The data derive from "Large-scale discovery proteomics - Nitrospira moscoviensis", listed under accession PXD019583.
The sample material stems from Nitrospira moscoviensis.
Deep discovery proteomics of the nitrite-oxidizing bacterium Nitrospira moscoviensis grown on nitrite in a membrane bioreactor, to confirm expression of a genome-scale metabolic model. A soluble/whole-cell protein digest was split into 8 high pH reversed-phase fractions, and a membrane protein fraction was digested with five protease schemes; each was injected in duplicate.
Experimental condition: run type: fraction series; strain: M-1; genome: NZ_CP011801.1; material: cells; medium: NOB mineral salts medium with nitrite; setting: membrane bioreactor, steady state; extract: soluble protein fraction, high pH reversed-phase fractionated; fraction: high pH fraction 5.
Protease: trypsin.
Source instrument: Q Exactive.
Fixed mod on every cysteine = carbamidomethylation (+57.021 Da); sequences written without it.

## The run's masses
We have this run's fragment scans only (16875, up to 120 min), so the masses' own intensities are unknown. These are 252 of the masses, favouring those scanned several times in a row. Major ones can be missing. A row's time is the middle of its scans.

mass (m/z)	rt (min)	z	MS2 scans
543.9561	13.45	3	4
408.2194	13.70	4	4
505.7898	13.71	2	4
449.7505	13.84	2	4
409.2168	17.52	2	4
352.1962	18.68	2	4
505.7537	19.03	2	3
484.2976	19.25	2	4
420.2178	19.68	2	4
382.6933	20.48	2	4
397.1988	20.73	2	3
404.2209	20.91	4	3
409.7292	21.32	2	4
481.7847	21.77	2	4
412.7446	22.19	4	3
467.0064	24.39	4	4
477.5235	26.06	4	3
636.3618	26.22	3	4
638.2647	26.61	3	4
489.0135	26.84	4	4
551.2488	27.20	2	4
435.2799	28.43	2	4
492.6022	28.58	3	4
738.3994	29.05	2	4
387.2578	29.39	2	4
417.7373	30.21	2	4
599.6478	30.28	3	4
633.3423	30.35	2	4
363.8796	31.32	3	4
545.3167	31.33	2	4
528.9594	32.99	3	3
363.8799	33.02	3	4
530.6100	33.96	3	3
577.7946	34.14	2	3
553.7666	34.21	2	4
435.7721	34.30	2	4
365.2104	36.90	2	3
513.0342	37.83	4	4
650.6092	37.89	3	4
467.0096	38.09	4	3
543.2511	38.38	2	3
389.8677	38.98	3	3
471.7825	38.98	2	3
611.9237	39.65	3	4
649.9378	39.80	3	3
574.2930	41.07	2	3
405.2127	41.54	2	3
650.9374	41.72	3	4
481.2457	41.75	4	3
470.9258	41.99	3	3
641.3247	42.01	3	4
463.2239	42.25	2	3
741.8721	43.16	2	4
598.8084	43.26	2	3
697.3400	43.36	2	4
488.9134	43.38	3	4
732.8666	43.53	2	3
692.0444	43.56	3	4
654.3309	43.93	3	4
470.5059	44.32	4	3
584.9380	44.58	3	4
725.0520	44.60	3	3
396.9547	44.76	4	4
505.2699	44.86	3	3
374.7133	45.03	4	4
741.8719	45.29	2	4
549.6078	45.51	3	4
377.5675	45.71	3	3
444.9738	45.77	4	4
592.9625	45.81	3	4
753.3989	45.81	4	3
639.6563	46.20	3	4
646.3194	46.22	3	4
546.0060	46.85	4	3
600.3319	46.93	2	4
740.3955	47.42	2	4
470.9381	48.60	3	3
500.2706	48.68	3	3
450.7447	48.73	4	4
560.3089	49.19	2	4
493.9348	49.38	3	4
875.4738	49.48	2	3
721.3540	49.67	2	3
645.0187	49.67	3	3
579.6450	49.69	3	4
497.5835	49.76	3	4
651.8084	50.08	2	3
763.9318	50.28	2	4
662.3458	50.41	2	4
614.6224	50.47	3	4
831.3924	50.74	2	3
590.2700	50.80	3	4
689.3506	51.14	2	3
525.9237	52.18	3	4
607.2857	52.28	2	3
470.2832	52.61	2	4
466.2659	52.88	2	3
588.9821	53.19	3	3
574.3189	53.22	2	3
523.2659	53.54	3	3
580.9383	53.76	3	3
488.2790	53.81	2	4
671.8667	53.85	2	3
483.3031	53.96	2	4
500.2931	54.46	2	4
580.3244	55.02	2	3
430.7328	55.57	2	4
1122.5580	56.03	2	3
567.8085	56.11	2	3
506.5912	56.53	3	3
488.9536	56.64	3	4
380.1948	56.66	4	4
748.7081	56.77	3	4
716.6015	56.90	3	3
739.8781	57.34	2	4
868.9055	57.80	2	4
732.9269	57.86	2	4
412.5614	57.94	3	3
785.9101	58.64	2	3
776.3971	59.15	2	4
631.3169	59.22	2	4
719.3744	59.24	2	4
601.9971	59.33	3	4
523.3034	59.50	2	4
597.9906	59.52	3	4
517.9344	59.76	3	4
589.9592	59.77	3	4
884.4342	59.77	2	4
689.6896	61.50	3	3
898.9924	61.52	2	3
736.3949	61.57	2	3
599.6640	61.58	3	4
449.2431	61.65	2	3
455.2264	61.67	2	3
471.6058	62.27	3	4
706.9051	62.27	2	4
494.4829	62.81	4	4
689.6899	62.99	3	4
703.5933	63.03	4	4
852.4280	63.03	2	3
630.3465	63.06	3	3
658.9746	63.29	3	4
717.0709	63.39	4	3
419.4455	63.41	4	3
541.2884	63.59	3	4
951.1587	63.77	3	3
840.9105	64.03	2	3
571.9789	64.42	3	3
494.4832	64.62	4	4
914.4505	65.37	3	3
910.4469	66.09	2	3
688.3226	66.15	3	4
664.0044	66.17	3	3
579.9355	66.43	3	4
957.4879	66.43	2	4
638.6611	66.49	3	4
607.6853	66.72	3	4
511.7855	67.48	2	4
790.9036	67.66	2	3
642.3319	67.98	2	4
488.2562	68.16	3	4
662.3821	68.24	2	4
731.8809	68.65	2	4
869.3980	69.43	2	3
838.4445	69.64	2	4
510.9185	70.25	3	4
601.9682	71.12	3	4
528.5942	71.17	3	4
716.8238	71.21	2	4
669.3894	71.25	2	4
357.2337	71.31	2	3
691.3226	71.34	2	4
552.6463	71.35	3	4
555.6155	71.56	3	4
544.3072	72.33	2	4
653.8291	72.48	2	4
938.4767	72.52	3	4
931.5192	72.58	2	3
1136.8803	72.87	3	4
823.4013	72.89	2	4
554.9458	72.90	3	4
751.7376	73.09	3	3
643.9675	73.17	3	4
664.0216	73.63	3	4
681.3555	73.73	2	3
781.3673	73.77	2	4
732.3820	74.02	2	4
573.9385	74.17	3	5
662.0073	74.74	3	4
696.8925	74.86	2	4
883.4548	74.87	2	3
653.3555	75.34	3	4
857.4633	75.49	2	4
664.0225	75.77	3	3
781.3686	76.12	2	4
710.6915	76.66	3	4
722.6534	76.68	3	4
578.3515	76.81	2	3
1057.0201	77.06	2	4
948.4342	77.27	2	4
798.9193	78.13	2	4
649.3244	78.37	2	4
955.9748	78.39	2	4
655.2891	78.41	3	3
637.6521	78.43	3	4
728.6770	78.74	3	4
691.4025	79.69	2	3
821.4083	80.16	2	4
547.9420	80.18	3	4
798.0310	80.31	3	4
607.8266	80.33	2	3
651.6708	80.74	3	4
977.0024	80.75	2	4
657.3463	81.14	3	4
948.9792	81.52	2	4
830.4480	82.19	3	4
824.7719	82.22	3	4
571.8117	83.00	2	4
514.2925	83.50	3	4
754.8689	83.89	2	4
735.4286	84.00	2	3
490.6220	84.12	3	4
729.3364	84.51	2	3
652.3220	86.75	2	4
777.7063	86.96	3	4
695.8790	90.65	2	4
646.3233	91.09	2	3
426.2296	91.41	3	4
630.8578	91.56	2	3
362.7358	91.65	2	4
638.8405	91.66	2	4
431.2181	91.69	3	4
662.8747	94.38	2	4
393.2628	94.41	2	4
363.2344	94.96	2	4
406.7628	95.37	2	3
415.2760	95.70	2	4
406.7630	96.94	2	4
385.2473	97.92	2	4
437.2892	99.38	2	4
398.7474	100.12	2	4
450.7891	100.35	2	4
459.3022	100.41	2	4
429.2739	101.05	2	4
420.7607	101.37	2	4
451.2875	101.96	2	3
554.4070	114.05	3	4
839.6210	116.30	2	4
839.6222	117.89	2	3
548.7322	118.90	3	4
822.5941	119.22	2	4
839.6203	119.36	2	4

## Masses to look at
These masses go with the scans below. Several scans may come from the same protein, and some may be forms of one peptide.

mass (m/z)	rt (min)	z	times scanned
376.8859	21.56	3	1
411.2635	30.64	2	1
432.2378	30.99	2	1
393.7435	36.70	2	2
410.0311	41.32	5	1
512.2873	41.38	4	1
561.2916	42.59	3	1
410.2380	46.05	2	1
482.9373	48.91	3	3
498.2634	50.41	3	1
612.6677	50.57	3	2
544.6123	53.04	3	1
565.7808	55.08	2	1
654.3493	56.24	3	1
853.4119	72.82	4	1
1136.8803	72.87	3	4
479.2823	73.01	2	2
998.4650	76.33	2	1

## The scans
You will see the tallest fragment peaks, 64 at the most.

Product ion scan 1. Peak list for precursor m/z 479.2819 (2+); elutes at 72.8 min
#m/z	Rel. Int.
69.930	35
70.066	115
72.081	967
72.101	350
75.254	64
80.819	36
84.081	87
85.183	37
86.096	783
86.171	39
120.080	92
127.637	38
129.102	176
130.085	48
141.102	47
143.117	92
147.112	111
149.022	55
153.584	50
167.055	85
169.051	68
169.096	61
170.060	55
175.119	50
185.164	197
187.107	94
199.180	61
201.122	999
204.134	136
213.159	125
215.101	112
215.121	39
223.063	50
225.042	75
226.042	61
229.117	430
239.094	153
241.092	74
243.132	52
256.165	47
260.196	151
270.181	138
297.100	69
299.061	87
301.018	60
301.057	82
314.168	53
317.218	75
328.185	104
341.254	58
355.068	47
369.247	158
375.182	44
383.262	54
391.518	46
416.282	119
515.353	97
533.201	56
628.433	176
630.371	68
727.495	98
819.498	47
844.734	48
Peptide candidates:
1. VDLLEALGK: 0.98
Annotated peaks:
imm V: 72.081
imm L/I: 86.096
y1-H2O: 129.102
y2: 204.134
b2: 215.101
y1: 147.112
b3: 328.185
a2: 187.107
imm K-NH3: 84.081
y3: 317.218
y6: 630.371
int. LEA: 314.168
y1-NH3: 130.085

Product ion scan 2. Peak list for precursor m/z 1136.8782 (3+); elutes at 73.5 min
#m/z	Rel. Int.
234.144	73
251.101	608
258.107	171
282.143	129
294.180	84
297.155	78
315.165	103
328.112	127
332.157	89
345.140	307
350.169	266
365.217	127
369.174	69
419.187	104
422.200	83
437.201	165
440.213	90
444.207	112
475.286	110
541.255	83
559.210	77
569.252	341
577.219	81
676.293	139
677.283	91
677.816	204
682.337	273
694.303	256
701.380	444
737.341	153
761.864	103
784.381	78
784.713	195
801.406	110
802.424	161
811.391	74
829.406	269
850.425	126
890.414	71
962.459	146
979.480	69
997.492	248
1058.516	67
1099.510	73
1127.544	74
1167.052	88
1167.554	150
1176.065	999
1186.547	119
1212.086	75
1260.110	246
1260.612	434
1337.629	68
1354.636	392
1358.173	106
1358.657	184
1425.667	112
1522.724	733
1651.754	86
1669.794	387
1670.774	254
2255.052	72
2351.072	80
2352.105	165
Peptide candidates:
1. SYVSQEPVPAPPSSAEIFPAPASHCTPELQSK: 0.99
Annotated peaks:
y22²⁺: 1176.065
y14: 1522.724
b2: 251.101
y6: 701.380
y24²⁺ iso1: 1260.612
y12: 1354.636
y15: 1669.794
int. PPSSAE: 569.252
int. SQE: 345.140
b3: 350.169
b6: 694.303
y24²⁺: 1260.110
y12²⁺: 677.816
int. QE: 258.107
b4: 437.201
y7: 802.424
y22-NH3²⁺: 1167.554
y8: 962.459
b6-H2O: 676.293
int. PPS: 282.143
int. PVPA: 365.217
y10: 1186.547
int. VSQE: 444.207
y13: 1425.667
y4: 475.286
y26²⁺: 1358.173
b4-H2O: 419.187
y14²⁺: 761.864
int. VSQ: 315.165
b6-NH3: 677.283
int. PPSSA: 440.213
b3-H2O: 332.157
y22-H2O²⁺: 1167.052
int. PVP: 294.180
y9-H2O²⁺: 541.255
int. VSQ-H2O: 297.155
y21²⁺: 1127.544
y9: 1099.510
y2: 234.144
b8: 890.414
int. PPSS: 369.174
b10: 1058.516

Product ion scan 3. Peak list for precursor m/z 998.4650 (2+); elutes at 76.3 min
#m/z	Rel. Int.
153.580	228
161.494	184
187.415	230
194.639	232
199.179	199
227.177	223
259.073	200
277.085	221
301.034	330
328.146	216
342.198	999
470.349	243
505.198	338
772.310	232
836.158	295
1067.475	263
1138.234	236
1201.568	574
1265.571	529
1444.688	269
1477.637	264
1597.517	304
Peptide candidates:
1. LLDIM(ox)EPTPETM(ox)DSLMK: 0.45
2. LLDIM(ox)EPTPETMDSLM(ox)K: 0.40
These differ only in where the modification sits.
Annotated peaks (top candidate):
b3: 342.198
y11: 1265.571
int. DIM(ox)E: 505.198
y9: 1067.475
b2: 227.177
a2: 199.179

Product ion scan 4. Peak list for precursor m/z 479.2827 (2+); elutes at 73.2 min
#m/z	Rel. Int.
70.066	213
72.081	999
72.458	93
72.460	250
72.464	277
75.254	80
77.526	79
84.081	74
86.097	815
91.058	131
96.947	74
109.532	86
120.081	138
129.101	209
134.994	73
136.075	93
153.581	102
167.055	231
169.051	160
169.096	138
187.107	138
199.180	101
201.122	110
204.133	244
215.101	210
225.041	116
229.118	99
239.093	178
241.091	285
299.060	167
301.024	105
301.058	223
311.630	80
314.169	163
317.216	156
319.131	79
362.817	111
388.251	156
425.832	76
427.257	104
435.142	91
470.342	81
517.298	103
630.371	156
The same precursor as scan 1 and at about the same time. Shared peaks include that scan's b2, y2, y3 and y6.
Peptide candidates:
1. VDLLEALGK: 0.99
Annotated peaks:
imm V: 72.081
imm L/I: 86.097
y2: 204.133
b2: 215.101
y1-H2O: 129.101
int. LEA: 314.169
y4: 388.251
y6: 630.371
y3: 317.216
a2: 187.107
y5: 517.298
imm K-NH3: 84.081

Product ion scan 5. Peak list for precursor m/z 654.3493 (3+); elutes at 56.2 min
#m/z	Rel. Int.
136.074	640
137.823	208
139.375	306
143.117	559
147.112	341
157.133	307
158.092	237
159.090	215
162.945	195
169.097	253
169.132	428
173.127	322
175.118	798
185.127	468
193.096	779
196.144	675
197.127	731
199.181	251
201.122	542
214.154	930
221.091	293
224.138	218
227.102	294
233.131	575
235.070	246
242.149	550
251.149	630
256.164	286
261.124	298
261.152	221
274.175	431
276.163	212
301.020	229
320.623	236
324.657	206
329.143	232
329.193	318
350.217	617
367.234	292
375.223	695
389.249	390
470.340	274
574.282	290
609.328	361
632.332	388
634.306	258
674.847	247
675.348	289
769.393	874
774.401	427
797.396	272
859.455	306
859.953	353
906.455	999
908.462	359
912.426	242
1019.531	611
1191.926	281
Peptide candidates:
1. QIAVTVDNVLHHQDLTR picked at isotope +2: 0.99
Annotated peaks:
y7: 906.455
a2: 214.154
y6: 769.393
y1: 175.118
int. VLH: 350.217
y8: 1019.531
b2: 242.149
y13²⁺: 774.401
y3: 389.249
y5: 632.332
y15²⁺ iso1: 859.953
y15²⁺: 859.455
y1-NH3: 158.092
int. VDN: 329.143
b2-H2O: 224.138
y2: 276.163

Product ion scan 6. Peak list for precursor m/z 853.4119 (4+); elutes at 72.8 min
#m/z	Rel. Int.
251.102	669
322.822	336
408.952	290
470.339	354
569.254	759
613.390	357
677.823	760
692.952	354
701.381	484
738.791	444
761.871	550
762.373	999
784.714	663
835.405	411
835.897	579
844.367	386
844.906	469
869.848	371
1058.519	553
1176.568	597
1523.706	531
Peptide candidates:
1. SYVSQEPVPAPPSSAEIFPAPASHCTPELQSK picked at isotope +2: 0.60
Annotated peaks:
y14²⁺ iso1: 762.373
y12²⁺: 677.823
int. PPSSAE: 569.254
b2: 251.102
b10: 1058.519
y14²⁺: 761.871
y6: 701.381
y15²⁺: 835.405

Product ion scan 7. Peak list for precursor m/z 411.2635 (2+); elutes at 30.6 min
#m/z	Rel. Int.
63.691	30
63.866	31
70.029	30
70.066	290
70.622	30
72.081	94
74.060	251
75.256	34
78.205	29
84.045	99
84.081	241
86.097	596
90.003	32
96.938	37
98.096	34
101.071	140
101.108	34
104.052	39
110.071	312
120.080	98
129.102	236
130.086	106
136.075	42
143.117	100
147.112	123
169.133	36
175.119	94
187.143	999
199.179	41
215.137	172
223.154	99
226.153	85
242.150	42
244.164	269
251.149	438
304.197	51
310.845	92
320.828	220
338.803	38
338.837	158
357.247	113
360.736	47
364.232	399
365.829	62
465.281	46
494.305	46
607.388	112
Peptide candidates:
1. TLLHLPK: 0.99
Annotated peaks:
a2: 187.143
imm L/I: 86.097
int. LH: 251.149
int. LLH: 364.232
imm H: 110.071
imm P: 70.066
y2: 244.164
a1: 74.060
imm K-NH3: 84.081
y1-H2O: 129.102
b2: 215.137
y1: 147.112
y3: 357.247
y5: 607.388
y1-NH3: 130.086
int. LH-CO: 223.154
y2-H2O: 226.153
y5²⁺: 304.197
y6²⁺: 360.736
b4: 465.281
y4: 494.305
imm K: 101.108

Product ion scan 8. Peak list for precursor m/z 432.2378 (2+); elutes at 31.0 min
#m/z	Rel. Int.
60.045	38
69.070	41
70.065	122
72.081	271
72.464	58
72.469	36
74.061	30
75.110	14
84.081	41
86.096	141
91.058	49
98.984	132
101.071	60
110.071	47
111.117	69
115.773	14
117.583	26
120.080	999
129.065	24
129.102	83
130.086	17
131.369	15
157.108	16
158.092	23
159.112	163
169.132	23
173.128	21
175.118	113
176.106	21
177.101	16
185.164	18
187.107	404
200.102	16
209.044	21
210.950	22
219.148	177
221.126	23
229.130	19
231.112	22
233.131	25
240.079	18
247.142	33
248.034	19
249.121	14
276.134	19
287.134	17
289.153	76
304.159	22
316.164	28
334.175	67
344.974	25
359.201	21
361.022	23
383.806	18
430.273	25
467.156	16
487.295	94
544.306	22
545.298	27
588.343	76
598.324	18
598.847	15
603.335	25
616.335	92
Peptide candidates:
1. GAFTGAIAR: 0.50
2. GAFTGALAR: 0.50
Leucine and isoleucine cannot be told apart here.
Annotated peaks (top candidate):
imm F: 120.080
imm L/I: 86.096
y1: 175.118
y5: 487.295
y6: 588.343
a2: 101.071
imm T: 74.061
y4: 430.273
b2: 129.065
y1-NH3: 158.092
y7-H2O²⁺: 359.201
y2-NH3: 229.130
b3: 276.134
y1-H2O: 157.108

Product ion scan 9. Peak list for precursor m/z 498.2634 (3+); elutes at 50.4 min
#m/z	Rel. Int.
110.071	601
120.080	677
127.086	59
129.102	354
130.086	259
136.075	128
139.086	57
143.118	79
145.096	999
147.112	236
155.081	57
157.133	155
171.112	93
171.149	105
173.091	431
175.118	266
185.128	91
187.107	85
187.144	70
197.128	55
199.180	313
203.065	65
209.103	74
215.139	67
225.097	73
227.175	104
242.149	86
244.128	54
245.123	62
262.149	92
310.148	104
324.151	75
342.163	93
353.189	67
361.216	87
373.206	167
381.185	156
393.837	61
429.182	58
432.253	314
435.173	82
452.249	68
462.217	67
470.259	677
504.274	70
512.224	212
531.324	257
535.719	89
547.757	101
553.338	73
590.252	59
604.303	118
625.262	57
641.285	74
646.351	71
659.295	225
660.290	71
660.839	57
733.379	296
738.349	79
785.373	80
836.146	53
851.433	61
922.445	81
Peptide candidates:
1. TALLTAHWEPPEK: 0.99
Annotated peaks:
a2: 145.096
y4: 470.259
imm H: 110.071
b2: 173.091
y1-H2O: 129.102
int. LL-CO: 199.180
y1-NH3: 130.086
y1: 147.112
y3: 373.206
int. AL-CO: 157.133
y10²⁺: 604.303
int. TAH: 310.148
int. LL: 227.175
y9²⁺: 547.757
int. AL: 185.128
y3²⁺: 187.107
y7: 922.445
y6: 785.373
int. EPP: 324.151
int. AH: 209.103
b6-H2O: 553.338
int. LT-CO: 187.144
y4-H2O: 452.249
int. LT: 215.139
y11²⁺: 660.839
b2-H2O: 155.081
int. LT-H2O: 197.128
Looks chimeric with: HSGVMFVSDVAVSR, charge 3, m/z 497.58; its peaks: y1 175.118, b2 225.097, y2 262.149, y3 361.216, b4 381.185, y4 432.253, b5 512.224, y5 531.324, y6 646.351, b6 659.295, y7 733.379

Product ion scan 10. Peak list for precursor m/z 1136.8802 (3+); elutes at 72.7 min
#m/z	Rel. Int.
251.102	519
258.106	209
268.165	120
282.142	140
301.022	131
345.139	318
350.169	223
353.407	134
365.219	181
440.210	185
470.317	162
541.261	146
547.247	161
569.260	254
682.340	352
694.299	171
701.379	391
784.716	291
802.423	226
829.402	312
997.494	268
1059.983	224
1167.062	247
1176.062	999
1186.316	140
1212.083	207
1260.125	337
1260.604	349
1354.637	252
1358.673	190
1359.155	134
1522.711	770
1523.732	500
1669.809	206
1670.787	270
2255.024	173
Same precursor as scan 2. Recurring here: scan 2's b6, y6, y7, y12, y14, y15, y22²⁺ and y24²⁺.
Peptide candidates:
1. SYVSQEPVPAPPSSAEIFPAPASHCTPELQSK: 0.90
Annotated peaks:
y22²⁺: 1176.062
y14: 1522.711
b2: 251.102
y6: 701.379
y24²⁺: 1260.125
int. SQE: 345.139
y12: 1354.637
y22-H2O²⁺: 1167.062
y7: 802.423
b3: 350.169
int. QE: 258.106
y15: 1669.809
int. PPSSA: 440.210
int. PVPA: 365.219
b6: 694.299
b5-H2O: 547.247
y9-H2O²⁺: 541.261
int. PPS: 282.142
int. VPA: 268.165

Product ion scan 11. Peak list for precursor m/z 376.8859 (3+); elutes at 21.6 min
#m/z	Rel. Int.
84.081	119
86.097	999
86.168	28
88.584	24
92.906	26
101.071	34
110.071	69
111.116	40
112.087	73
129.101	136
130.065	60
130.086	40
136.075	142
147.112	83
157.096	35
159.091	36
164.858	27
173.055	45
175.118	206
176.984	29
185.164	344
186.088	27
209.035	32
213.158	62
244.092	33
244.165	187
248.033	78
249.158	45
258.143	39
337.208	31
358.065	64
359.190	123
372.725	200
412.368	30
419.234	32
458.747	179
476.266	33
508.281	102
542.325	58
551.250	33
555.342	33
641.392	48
Peptide candidates:
1. IVGDATQLRR: 0.99
Annotated peaks:
imm L/I: 86.097
a2: 185.164
y1: 175.118
y6²⁺: 372.725
y8²⁺: 458.747
int. VG-CO: 129.101
y9²⁺: 508.281
imm R-NH3: 112.087
b2: 213.158
int. GD: 173.055
int. VG: 157.096
imm Q: 101.071
int. GDA: 244.092
y5²⁺: 337.208

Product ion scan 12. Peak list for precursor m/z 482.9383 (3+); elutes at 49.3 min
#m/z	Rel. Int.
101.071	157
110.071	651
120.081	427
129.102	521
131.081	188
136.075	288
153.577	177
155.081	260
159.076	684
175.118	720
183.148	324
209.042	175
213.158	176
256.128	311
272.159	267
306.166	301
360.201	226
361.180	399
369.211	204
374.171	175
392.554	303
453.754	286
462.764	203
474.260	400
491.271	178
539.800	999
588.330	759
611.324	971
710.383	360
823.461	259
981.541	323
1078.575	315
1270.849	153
Peptide candidates:
1. TGLPPGTLVHIGER: 0.99
Annotated peaks:
y10²⁺: 539.800
y5: 611.324
y11²⁺: 588.330
y1: 175.118
b2: 159.076
imm H: 110.071
y4: 474.260
y3: 361.180
y6: 710.383
y9: 981.541
y10: 1078.575
int. PGT: 256.128
y11³⁺: 392.554
y5²⁺: 306.166
y8-H2O²⁺: 453.754
b3: 272.159
int. PG: 155.081
y7: 823.461
b4: 369.211
y8²⁺: 462.764
a2: 131.081
y9²⁺: 491.271
int. LV: 213.158

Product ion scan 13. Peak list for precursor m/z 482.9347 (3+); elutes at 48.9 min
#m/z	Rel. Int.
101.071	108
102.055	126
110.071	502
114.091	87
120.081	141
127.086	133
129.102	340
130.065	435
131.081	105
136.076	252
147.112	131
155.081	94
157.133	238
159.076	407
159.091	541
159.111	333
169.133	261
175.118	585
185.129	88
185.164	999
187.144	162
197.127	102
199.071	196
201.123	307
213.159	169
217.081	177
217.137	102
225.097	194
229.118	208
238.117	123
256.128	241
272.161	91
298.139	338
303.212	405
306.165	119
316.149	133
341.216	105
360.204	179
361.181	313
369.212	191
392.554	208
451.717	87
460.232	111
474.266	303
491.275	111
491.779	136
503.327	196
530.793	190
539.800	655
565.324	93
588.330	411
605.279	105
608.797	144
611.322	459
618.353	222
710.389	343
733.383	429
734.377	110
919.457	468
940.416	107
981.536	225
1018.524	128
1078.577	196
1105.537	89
Same precursor as scan 12 and at about the same time. Shared peaks include that scan's y5, y5²⁺, y6, y9, y9²⁺, y10²⁺, y11²⁺ and y11³⁺.
Peptide candidates:
1. TGLPPGTLVHIGER: 0.90
Annotated peaks:
y10²⁺: 539.800
y1: 175.118
imm H: 110.071
y5: 611.322
y11²⁺: 588.330
b2: 159.076
y6: 710.389
y3: 361.181
y4: 474.266
int. PGT: 256.128
y9: 981.536
y11³⁺: 392.554
b4: 369.212
y10-H2O²⁺: 530.793
y9²⁺ iso1: 491.779
imm E: 102.055
int. PGT-H2O: 238.117
y5²⁺: 306.165
y9²⁺: 491.275
a2: 131.081
a4: 341.216
b3: 272.161
Looks chimeric with: IVESVWDDSLRK, charge 3, m/z 482.92; its peaks: y1 147.112, b2 213.159, y2 303.212, y4 503.327, y5 618.353, y6 733.383, y7 919.457, y8 1018.524

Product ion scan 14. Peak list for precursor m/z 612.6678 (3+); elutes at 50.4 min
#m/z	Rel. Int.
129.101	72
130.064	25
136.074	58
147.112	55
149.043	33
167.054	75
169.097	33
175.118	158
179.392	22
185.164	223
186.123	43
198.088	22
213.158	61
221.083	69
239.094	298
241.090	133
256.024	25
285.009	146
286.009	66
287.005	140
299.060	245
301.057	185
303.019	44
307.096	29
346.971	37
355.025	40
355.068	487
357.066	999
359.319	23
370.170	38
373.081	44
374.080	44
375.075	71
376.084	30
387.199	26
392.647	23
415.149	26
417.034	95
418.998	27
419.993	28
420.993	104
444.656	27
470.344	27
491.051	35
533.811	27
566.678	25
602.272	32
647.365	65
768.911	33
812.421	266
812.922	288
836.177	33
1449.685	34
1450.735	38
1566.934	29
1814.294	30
Peptide candidates:
1. VISNEEVARPLGLAPDR: 0.90
Annotated peaks:
y15²⁺ iso1: 812.922
y15²⁺: 812.421
a2: 185.164
y1: 175.118
y12²⁺: 647.365
b2: 213.158
y3-NH3: 370.170
y14²⁺: 768.911
y3: 387.199

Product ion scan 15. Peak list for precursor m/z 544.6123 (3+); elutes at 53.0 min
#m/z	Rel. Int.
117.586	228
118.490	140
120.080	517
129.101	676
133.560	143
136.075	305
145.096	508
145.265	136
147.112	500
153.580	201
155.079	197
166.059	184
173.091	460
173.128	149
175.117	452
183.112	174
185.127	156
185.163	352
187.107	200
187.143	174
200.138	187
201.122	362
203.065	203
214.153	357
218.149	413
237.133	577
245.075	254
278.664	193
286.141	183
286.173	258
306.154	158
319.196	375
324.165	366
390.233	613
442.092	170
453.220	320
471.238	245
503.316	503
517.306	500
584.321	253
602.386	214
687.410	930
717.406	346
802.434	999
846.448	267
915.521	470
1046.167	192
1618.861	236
Peptide candidates:
1. VHSFISDEDVIATAK: 0.99
Annotated peaks:
y1-H2O: 129.101
y4: 390.233
b2: 237.133
imm F: 120.080
y5: 503.316
y1: 147.112
y2: 218.149
y3: 319.196
b3: 324.165
y2-NH3: 201.122
y7: 717.406
b4-H2O: 453.220
y8: 846.448
int. DE: 245.075
b5: 584.321
b4: 471.238
y6: 602.386
int. SD: 203.065
b3-H2O²⁺: 153.580
y4-NH3²⁺: 187.107
y2-H2O: 200.138
b3-H2O: 306.154
int. IA: 185.127
Looks chimeric with: ATLDGLTQLR, charge 2, m/z 544.31; its peaks: b2 173.091, y1 175.117, b3 286.173, y4 517.306, y6 687.410, y7 802.434, y8 915.521

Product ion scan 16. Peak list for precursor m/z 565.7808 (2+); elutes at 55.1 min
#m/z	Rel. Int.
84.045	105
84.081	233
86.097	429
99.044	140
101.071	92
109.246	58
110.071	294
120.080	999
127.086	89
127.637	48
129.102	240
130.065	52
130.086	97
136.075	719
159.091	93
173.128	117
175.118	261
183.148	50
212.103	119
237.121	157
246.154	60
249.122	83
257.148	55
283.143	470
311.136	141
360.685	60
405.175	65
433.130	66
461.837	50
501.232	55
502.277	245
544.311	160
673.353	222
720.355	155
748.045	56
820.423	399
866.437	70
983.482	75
Peptide candidates:
1. FYFEQAVAR: 0.99
Annotated peaks:
imm F: 120.080
imm Y: 136.075
a2: 283.143
y7: 820.423
y1: 175.118
y6: 673.353
y5: 544.311
b2: 311.136
imm E-H2O: 84.045
imm Q: 101.071
y8: 983.482
int. FEQ: 405.175
y2: 246.154

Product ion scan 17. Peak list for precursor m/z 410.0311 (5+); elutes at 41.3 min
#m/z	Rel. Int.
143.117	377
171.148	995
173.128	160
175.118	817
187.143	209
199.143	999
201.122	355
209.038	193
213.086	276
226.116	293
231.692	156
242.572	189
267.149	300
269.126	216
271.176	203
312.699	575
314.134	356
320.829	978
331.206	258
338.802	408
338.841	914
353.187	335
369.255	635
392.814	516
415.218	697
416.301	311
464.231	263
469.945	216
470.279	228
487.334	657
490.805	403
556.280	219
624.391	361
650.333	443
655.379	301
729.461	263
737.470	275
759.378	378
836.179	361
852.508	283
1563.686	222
Peptide candidates:
1. VVTDPQPDTLKDIHALKR: 0.99
Annotated peaks:
b2: 199.143
a2: 171.148
y1: 175.118
b4: 415.218
y4: 487.334
y5²⁺: 312.699
y8²⁺: 490.805
y5: 624.391
int. TDP: 314.134
int. VT: 201.122
y3: 416.301
y11²⁺: 655.379
int. PQ: 226.116
y7: 852.508
int. DP: 213.086
y6: 737.470
int. VT-CO: 173.128

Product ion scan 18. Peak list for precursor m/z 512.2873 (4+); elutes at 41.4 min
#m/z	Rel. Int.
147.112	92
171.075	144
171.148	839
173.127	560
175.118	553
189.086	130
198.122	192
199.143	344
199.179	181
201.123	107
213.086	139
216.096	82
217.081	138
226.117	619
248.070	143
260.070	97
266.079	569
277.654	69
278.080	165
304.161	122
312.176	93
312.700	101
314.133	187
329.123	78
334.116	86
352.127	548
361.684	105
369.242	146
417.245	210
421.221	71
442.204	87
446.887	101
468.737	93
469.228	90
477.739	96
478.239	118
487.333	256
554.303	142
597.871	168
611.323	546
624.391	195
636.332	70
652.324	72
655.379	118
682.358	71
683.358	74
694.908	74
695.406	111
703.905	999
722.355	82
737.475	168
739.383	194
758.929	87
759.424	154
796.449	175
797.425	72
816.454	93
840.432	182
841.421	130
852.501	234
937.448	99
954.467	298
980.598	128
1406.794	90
Same neutral mass as scan 17, in a different charge state and at about the same time. Recurring here: scan 17's b2, y1, y4, y5, y5²⁺, y6, y7 and y11²⁺.
Peptide candidates:
1. VVTDPQPDTLKDIHALKR: 0.99
Annotated peaks:
y12²⁺: 703.905
a2: 171.148
y1: 175.118
b2: 199.143
y4: 487.333
y7: 852.501
y5: 624.391
int. TDP: 314.133
y6: 737.475
y10²⁺: 597.871
y13-NH3²⁺: 759.424
y6²⁺: 369.242
y8: 980.598
y11²⁺: 655.379
y12-H2O²⁺ iso1: 695.406
y5²⁺: 312.700
y14²⁺: 816.454
y12: 1406.794
y13-H2O²⁺: 758.929
y12-H2O²⁺: 694.908
int. PQPDTL: 652.324

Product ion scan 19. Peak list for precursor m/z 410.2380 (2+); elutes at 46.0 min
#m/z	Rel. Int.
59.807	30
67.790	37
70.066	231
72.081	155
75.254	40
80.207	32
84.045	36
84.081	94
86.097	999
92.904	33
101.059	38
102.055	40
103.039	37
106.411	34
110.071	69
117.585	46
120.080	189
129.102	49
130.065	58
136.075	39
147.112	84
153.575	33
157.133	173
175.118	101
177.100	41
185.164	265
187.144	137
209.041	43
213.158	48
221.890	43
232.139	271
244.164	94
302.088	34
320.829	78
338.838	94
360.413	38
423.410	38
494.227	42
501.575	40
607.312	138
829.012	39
Peptide candidates:
1. LVIFDGR: 0.95
Annotated peaks:
imm L/I: 86.097
y2: 232.139
a2: 185.164
imm F: 120.080
imm V: 72.081
y5: 607.312
y1: 175.118
b2: 213.158
y4: 494.227

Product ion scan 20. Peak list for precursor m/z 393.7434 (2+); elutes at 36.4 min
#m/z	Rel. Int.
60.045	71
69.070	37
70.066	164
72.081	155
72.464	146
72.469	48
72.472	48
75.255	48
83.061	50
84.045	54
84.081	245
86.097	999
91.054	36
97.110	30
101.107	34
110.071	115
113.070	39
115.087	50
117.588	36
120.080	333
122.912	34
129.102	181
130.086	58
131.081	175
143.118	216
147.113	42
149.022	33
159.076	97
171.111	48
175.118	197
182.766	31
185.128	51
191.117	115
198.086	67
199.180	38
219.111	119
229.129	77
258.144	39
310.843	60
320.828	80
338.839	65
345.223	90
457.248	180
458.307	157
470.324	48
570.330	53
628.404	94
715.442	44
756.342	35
Peptide candidates:
1. ASGILGIR: 0.90
2. SAVALVAR: 0.05
More than one sequence is compatible with the scan.
Annotated peaks (top candidate):
imm L/I: 86.097
y1: 175.118
a2: 131.081
y4: 458.307
b2: 159.076
y3: 345.223
imm S: 60.045
b3-H2O: 198.086
y7: 715.442
int. SGI: 258.144

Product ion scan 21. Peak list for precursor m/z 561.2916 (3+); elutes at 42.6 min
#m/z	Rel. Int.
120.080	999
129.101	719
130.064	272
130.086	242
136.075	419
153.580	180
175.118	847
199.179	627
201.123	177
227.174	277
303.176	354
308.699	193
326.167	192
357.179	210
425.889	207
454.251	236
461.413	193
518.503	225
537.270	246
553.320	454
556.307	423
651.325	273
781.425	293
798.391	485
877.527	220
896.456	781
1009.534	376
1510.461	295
Peptide candidates:
1. KAEGVAVTQFNYAGAR: 0.90
Annotated peaks:
imm F: 120.080
y1: 175.118
y7: 798.391
b6: 556.307
imm Y: 136.075
y3: 303.176
y6: 651.325
y5: 537.270
int. AEGV: 357.179
y6²⁺: 326.167
int. VT: 201.123
Looks chimeric with: ILDDIVAHAR, charge 2, m/z 561.81; its peaks: b2 227.174, y4 454.251, y5 553.320, y7 781.425, y8 896.456, y9 1009.534

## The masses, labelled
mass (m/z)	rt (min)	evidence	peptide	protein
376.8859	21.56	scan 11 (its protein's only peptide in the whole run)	IVGDATQLRR	Cyclophilin TM1367-like domain-containing protein (A0A0K2GAA9) (rests on one peptide)
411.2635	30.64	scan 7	TLLHLPK	Metallo-beta-lactamase domain-containing protein (A0A0K2GIW5)
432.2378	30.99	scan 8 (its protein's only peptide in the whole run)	GAFTGAIAR (I or L uncertain)	HyfR-type DNA-binding transcriptional activator (Modular protein) (A0A0K2G7B6) (rests on one peptide)
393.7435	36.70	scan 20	ASGILGIR	fabH
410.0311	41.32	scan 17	VVTDPQPDTLKDIHALKR	corA
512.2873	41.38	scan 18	VVTDPQPDTLKDIHALKR	corA
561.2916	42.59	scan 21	KAEGVAVTQFNYAGAR	corA
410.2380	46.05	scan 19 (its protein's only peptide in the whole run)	LVIFDGR	Phytanoyl-CoA dioxygenase (A0A0K2GB10) (rests on one peptide)
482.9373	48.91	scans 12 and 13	TGLPPGTLVHIGER	corA
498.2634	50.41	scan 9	TALLTAHWEPPEK	Metallo-beta-lactamase domain-containing protein (A0A0K2GIW5)
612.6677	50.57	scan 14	VISNEEVARPLGLAPDR	fabH
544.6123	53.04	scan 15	VHSFISDEDVIATAK	cbiC
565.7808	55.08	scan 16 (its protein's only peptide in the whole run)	FYFEQAVAR	asparagine synthase (glutamine-hydrolyzing) (A0A0K2GD31) (rests on one peptide)
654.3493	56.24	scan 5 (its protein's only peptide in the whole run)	QIAVTVDNVLHHQDLTR picked at isotope +2	HyfR-type DNA-binding transcriptional activator (Modular protein) (A0A0K2G7B6) (rests on one peptide)
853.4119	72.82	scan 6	SYVSQEPVPAPPSSAEIFPAPASHCTPELQSK picked at isotope +2 (uncertain)	histidine kinase (A0A0K2G7U8), if the peptide is right
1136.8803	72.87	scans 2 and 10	SYVSQEPVPAPPSSAEIFPAPASHCTPELQSK	histidine kinase (A0A0K2G7U8)
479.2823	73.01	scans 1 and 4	VDLLEALGK	corA
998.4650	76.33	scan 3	LLDIM(ox)EPTPETM(ox)DSLMK (site uncertain)	rpsJ

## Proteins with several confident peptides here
- Scans 1, 4, 12, 13, 17, 18 and 21: 4 peptides of Magnesium transport protein CorA (corA, A0A0K2GKM9). These scans cover residues 11-40, 71-79 and 199-216 of its 351 residues.
- Scans 5 and 8: 2 peptides of HyfR-type DNA-binding transcriptional activator (Modular protein) (NITMOv2_0435, A0A0K2G7B6). These scans cover residues 172-188 and 638-646 of its 869 residues.
- Scans 7 and 9: 2 peptides of Metallo-beta-lactamase domain-containing protein (NITMOv2_4524, A0A0K2GIW5). These scans cover residues 276-282 and 470-482 of its 542 residues.
- Scans 14 and 20: 2 peptides of 3-oxoacyl-[acyl-carrier-protein] synthase 3 (fabH, A0A0K2G958). These scans cover residues 17-33 and 177-184 of its 330 residues.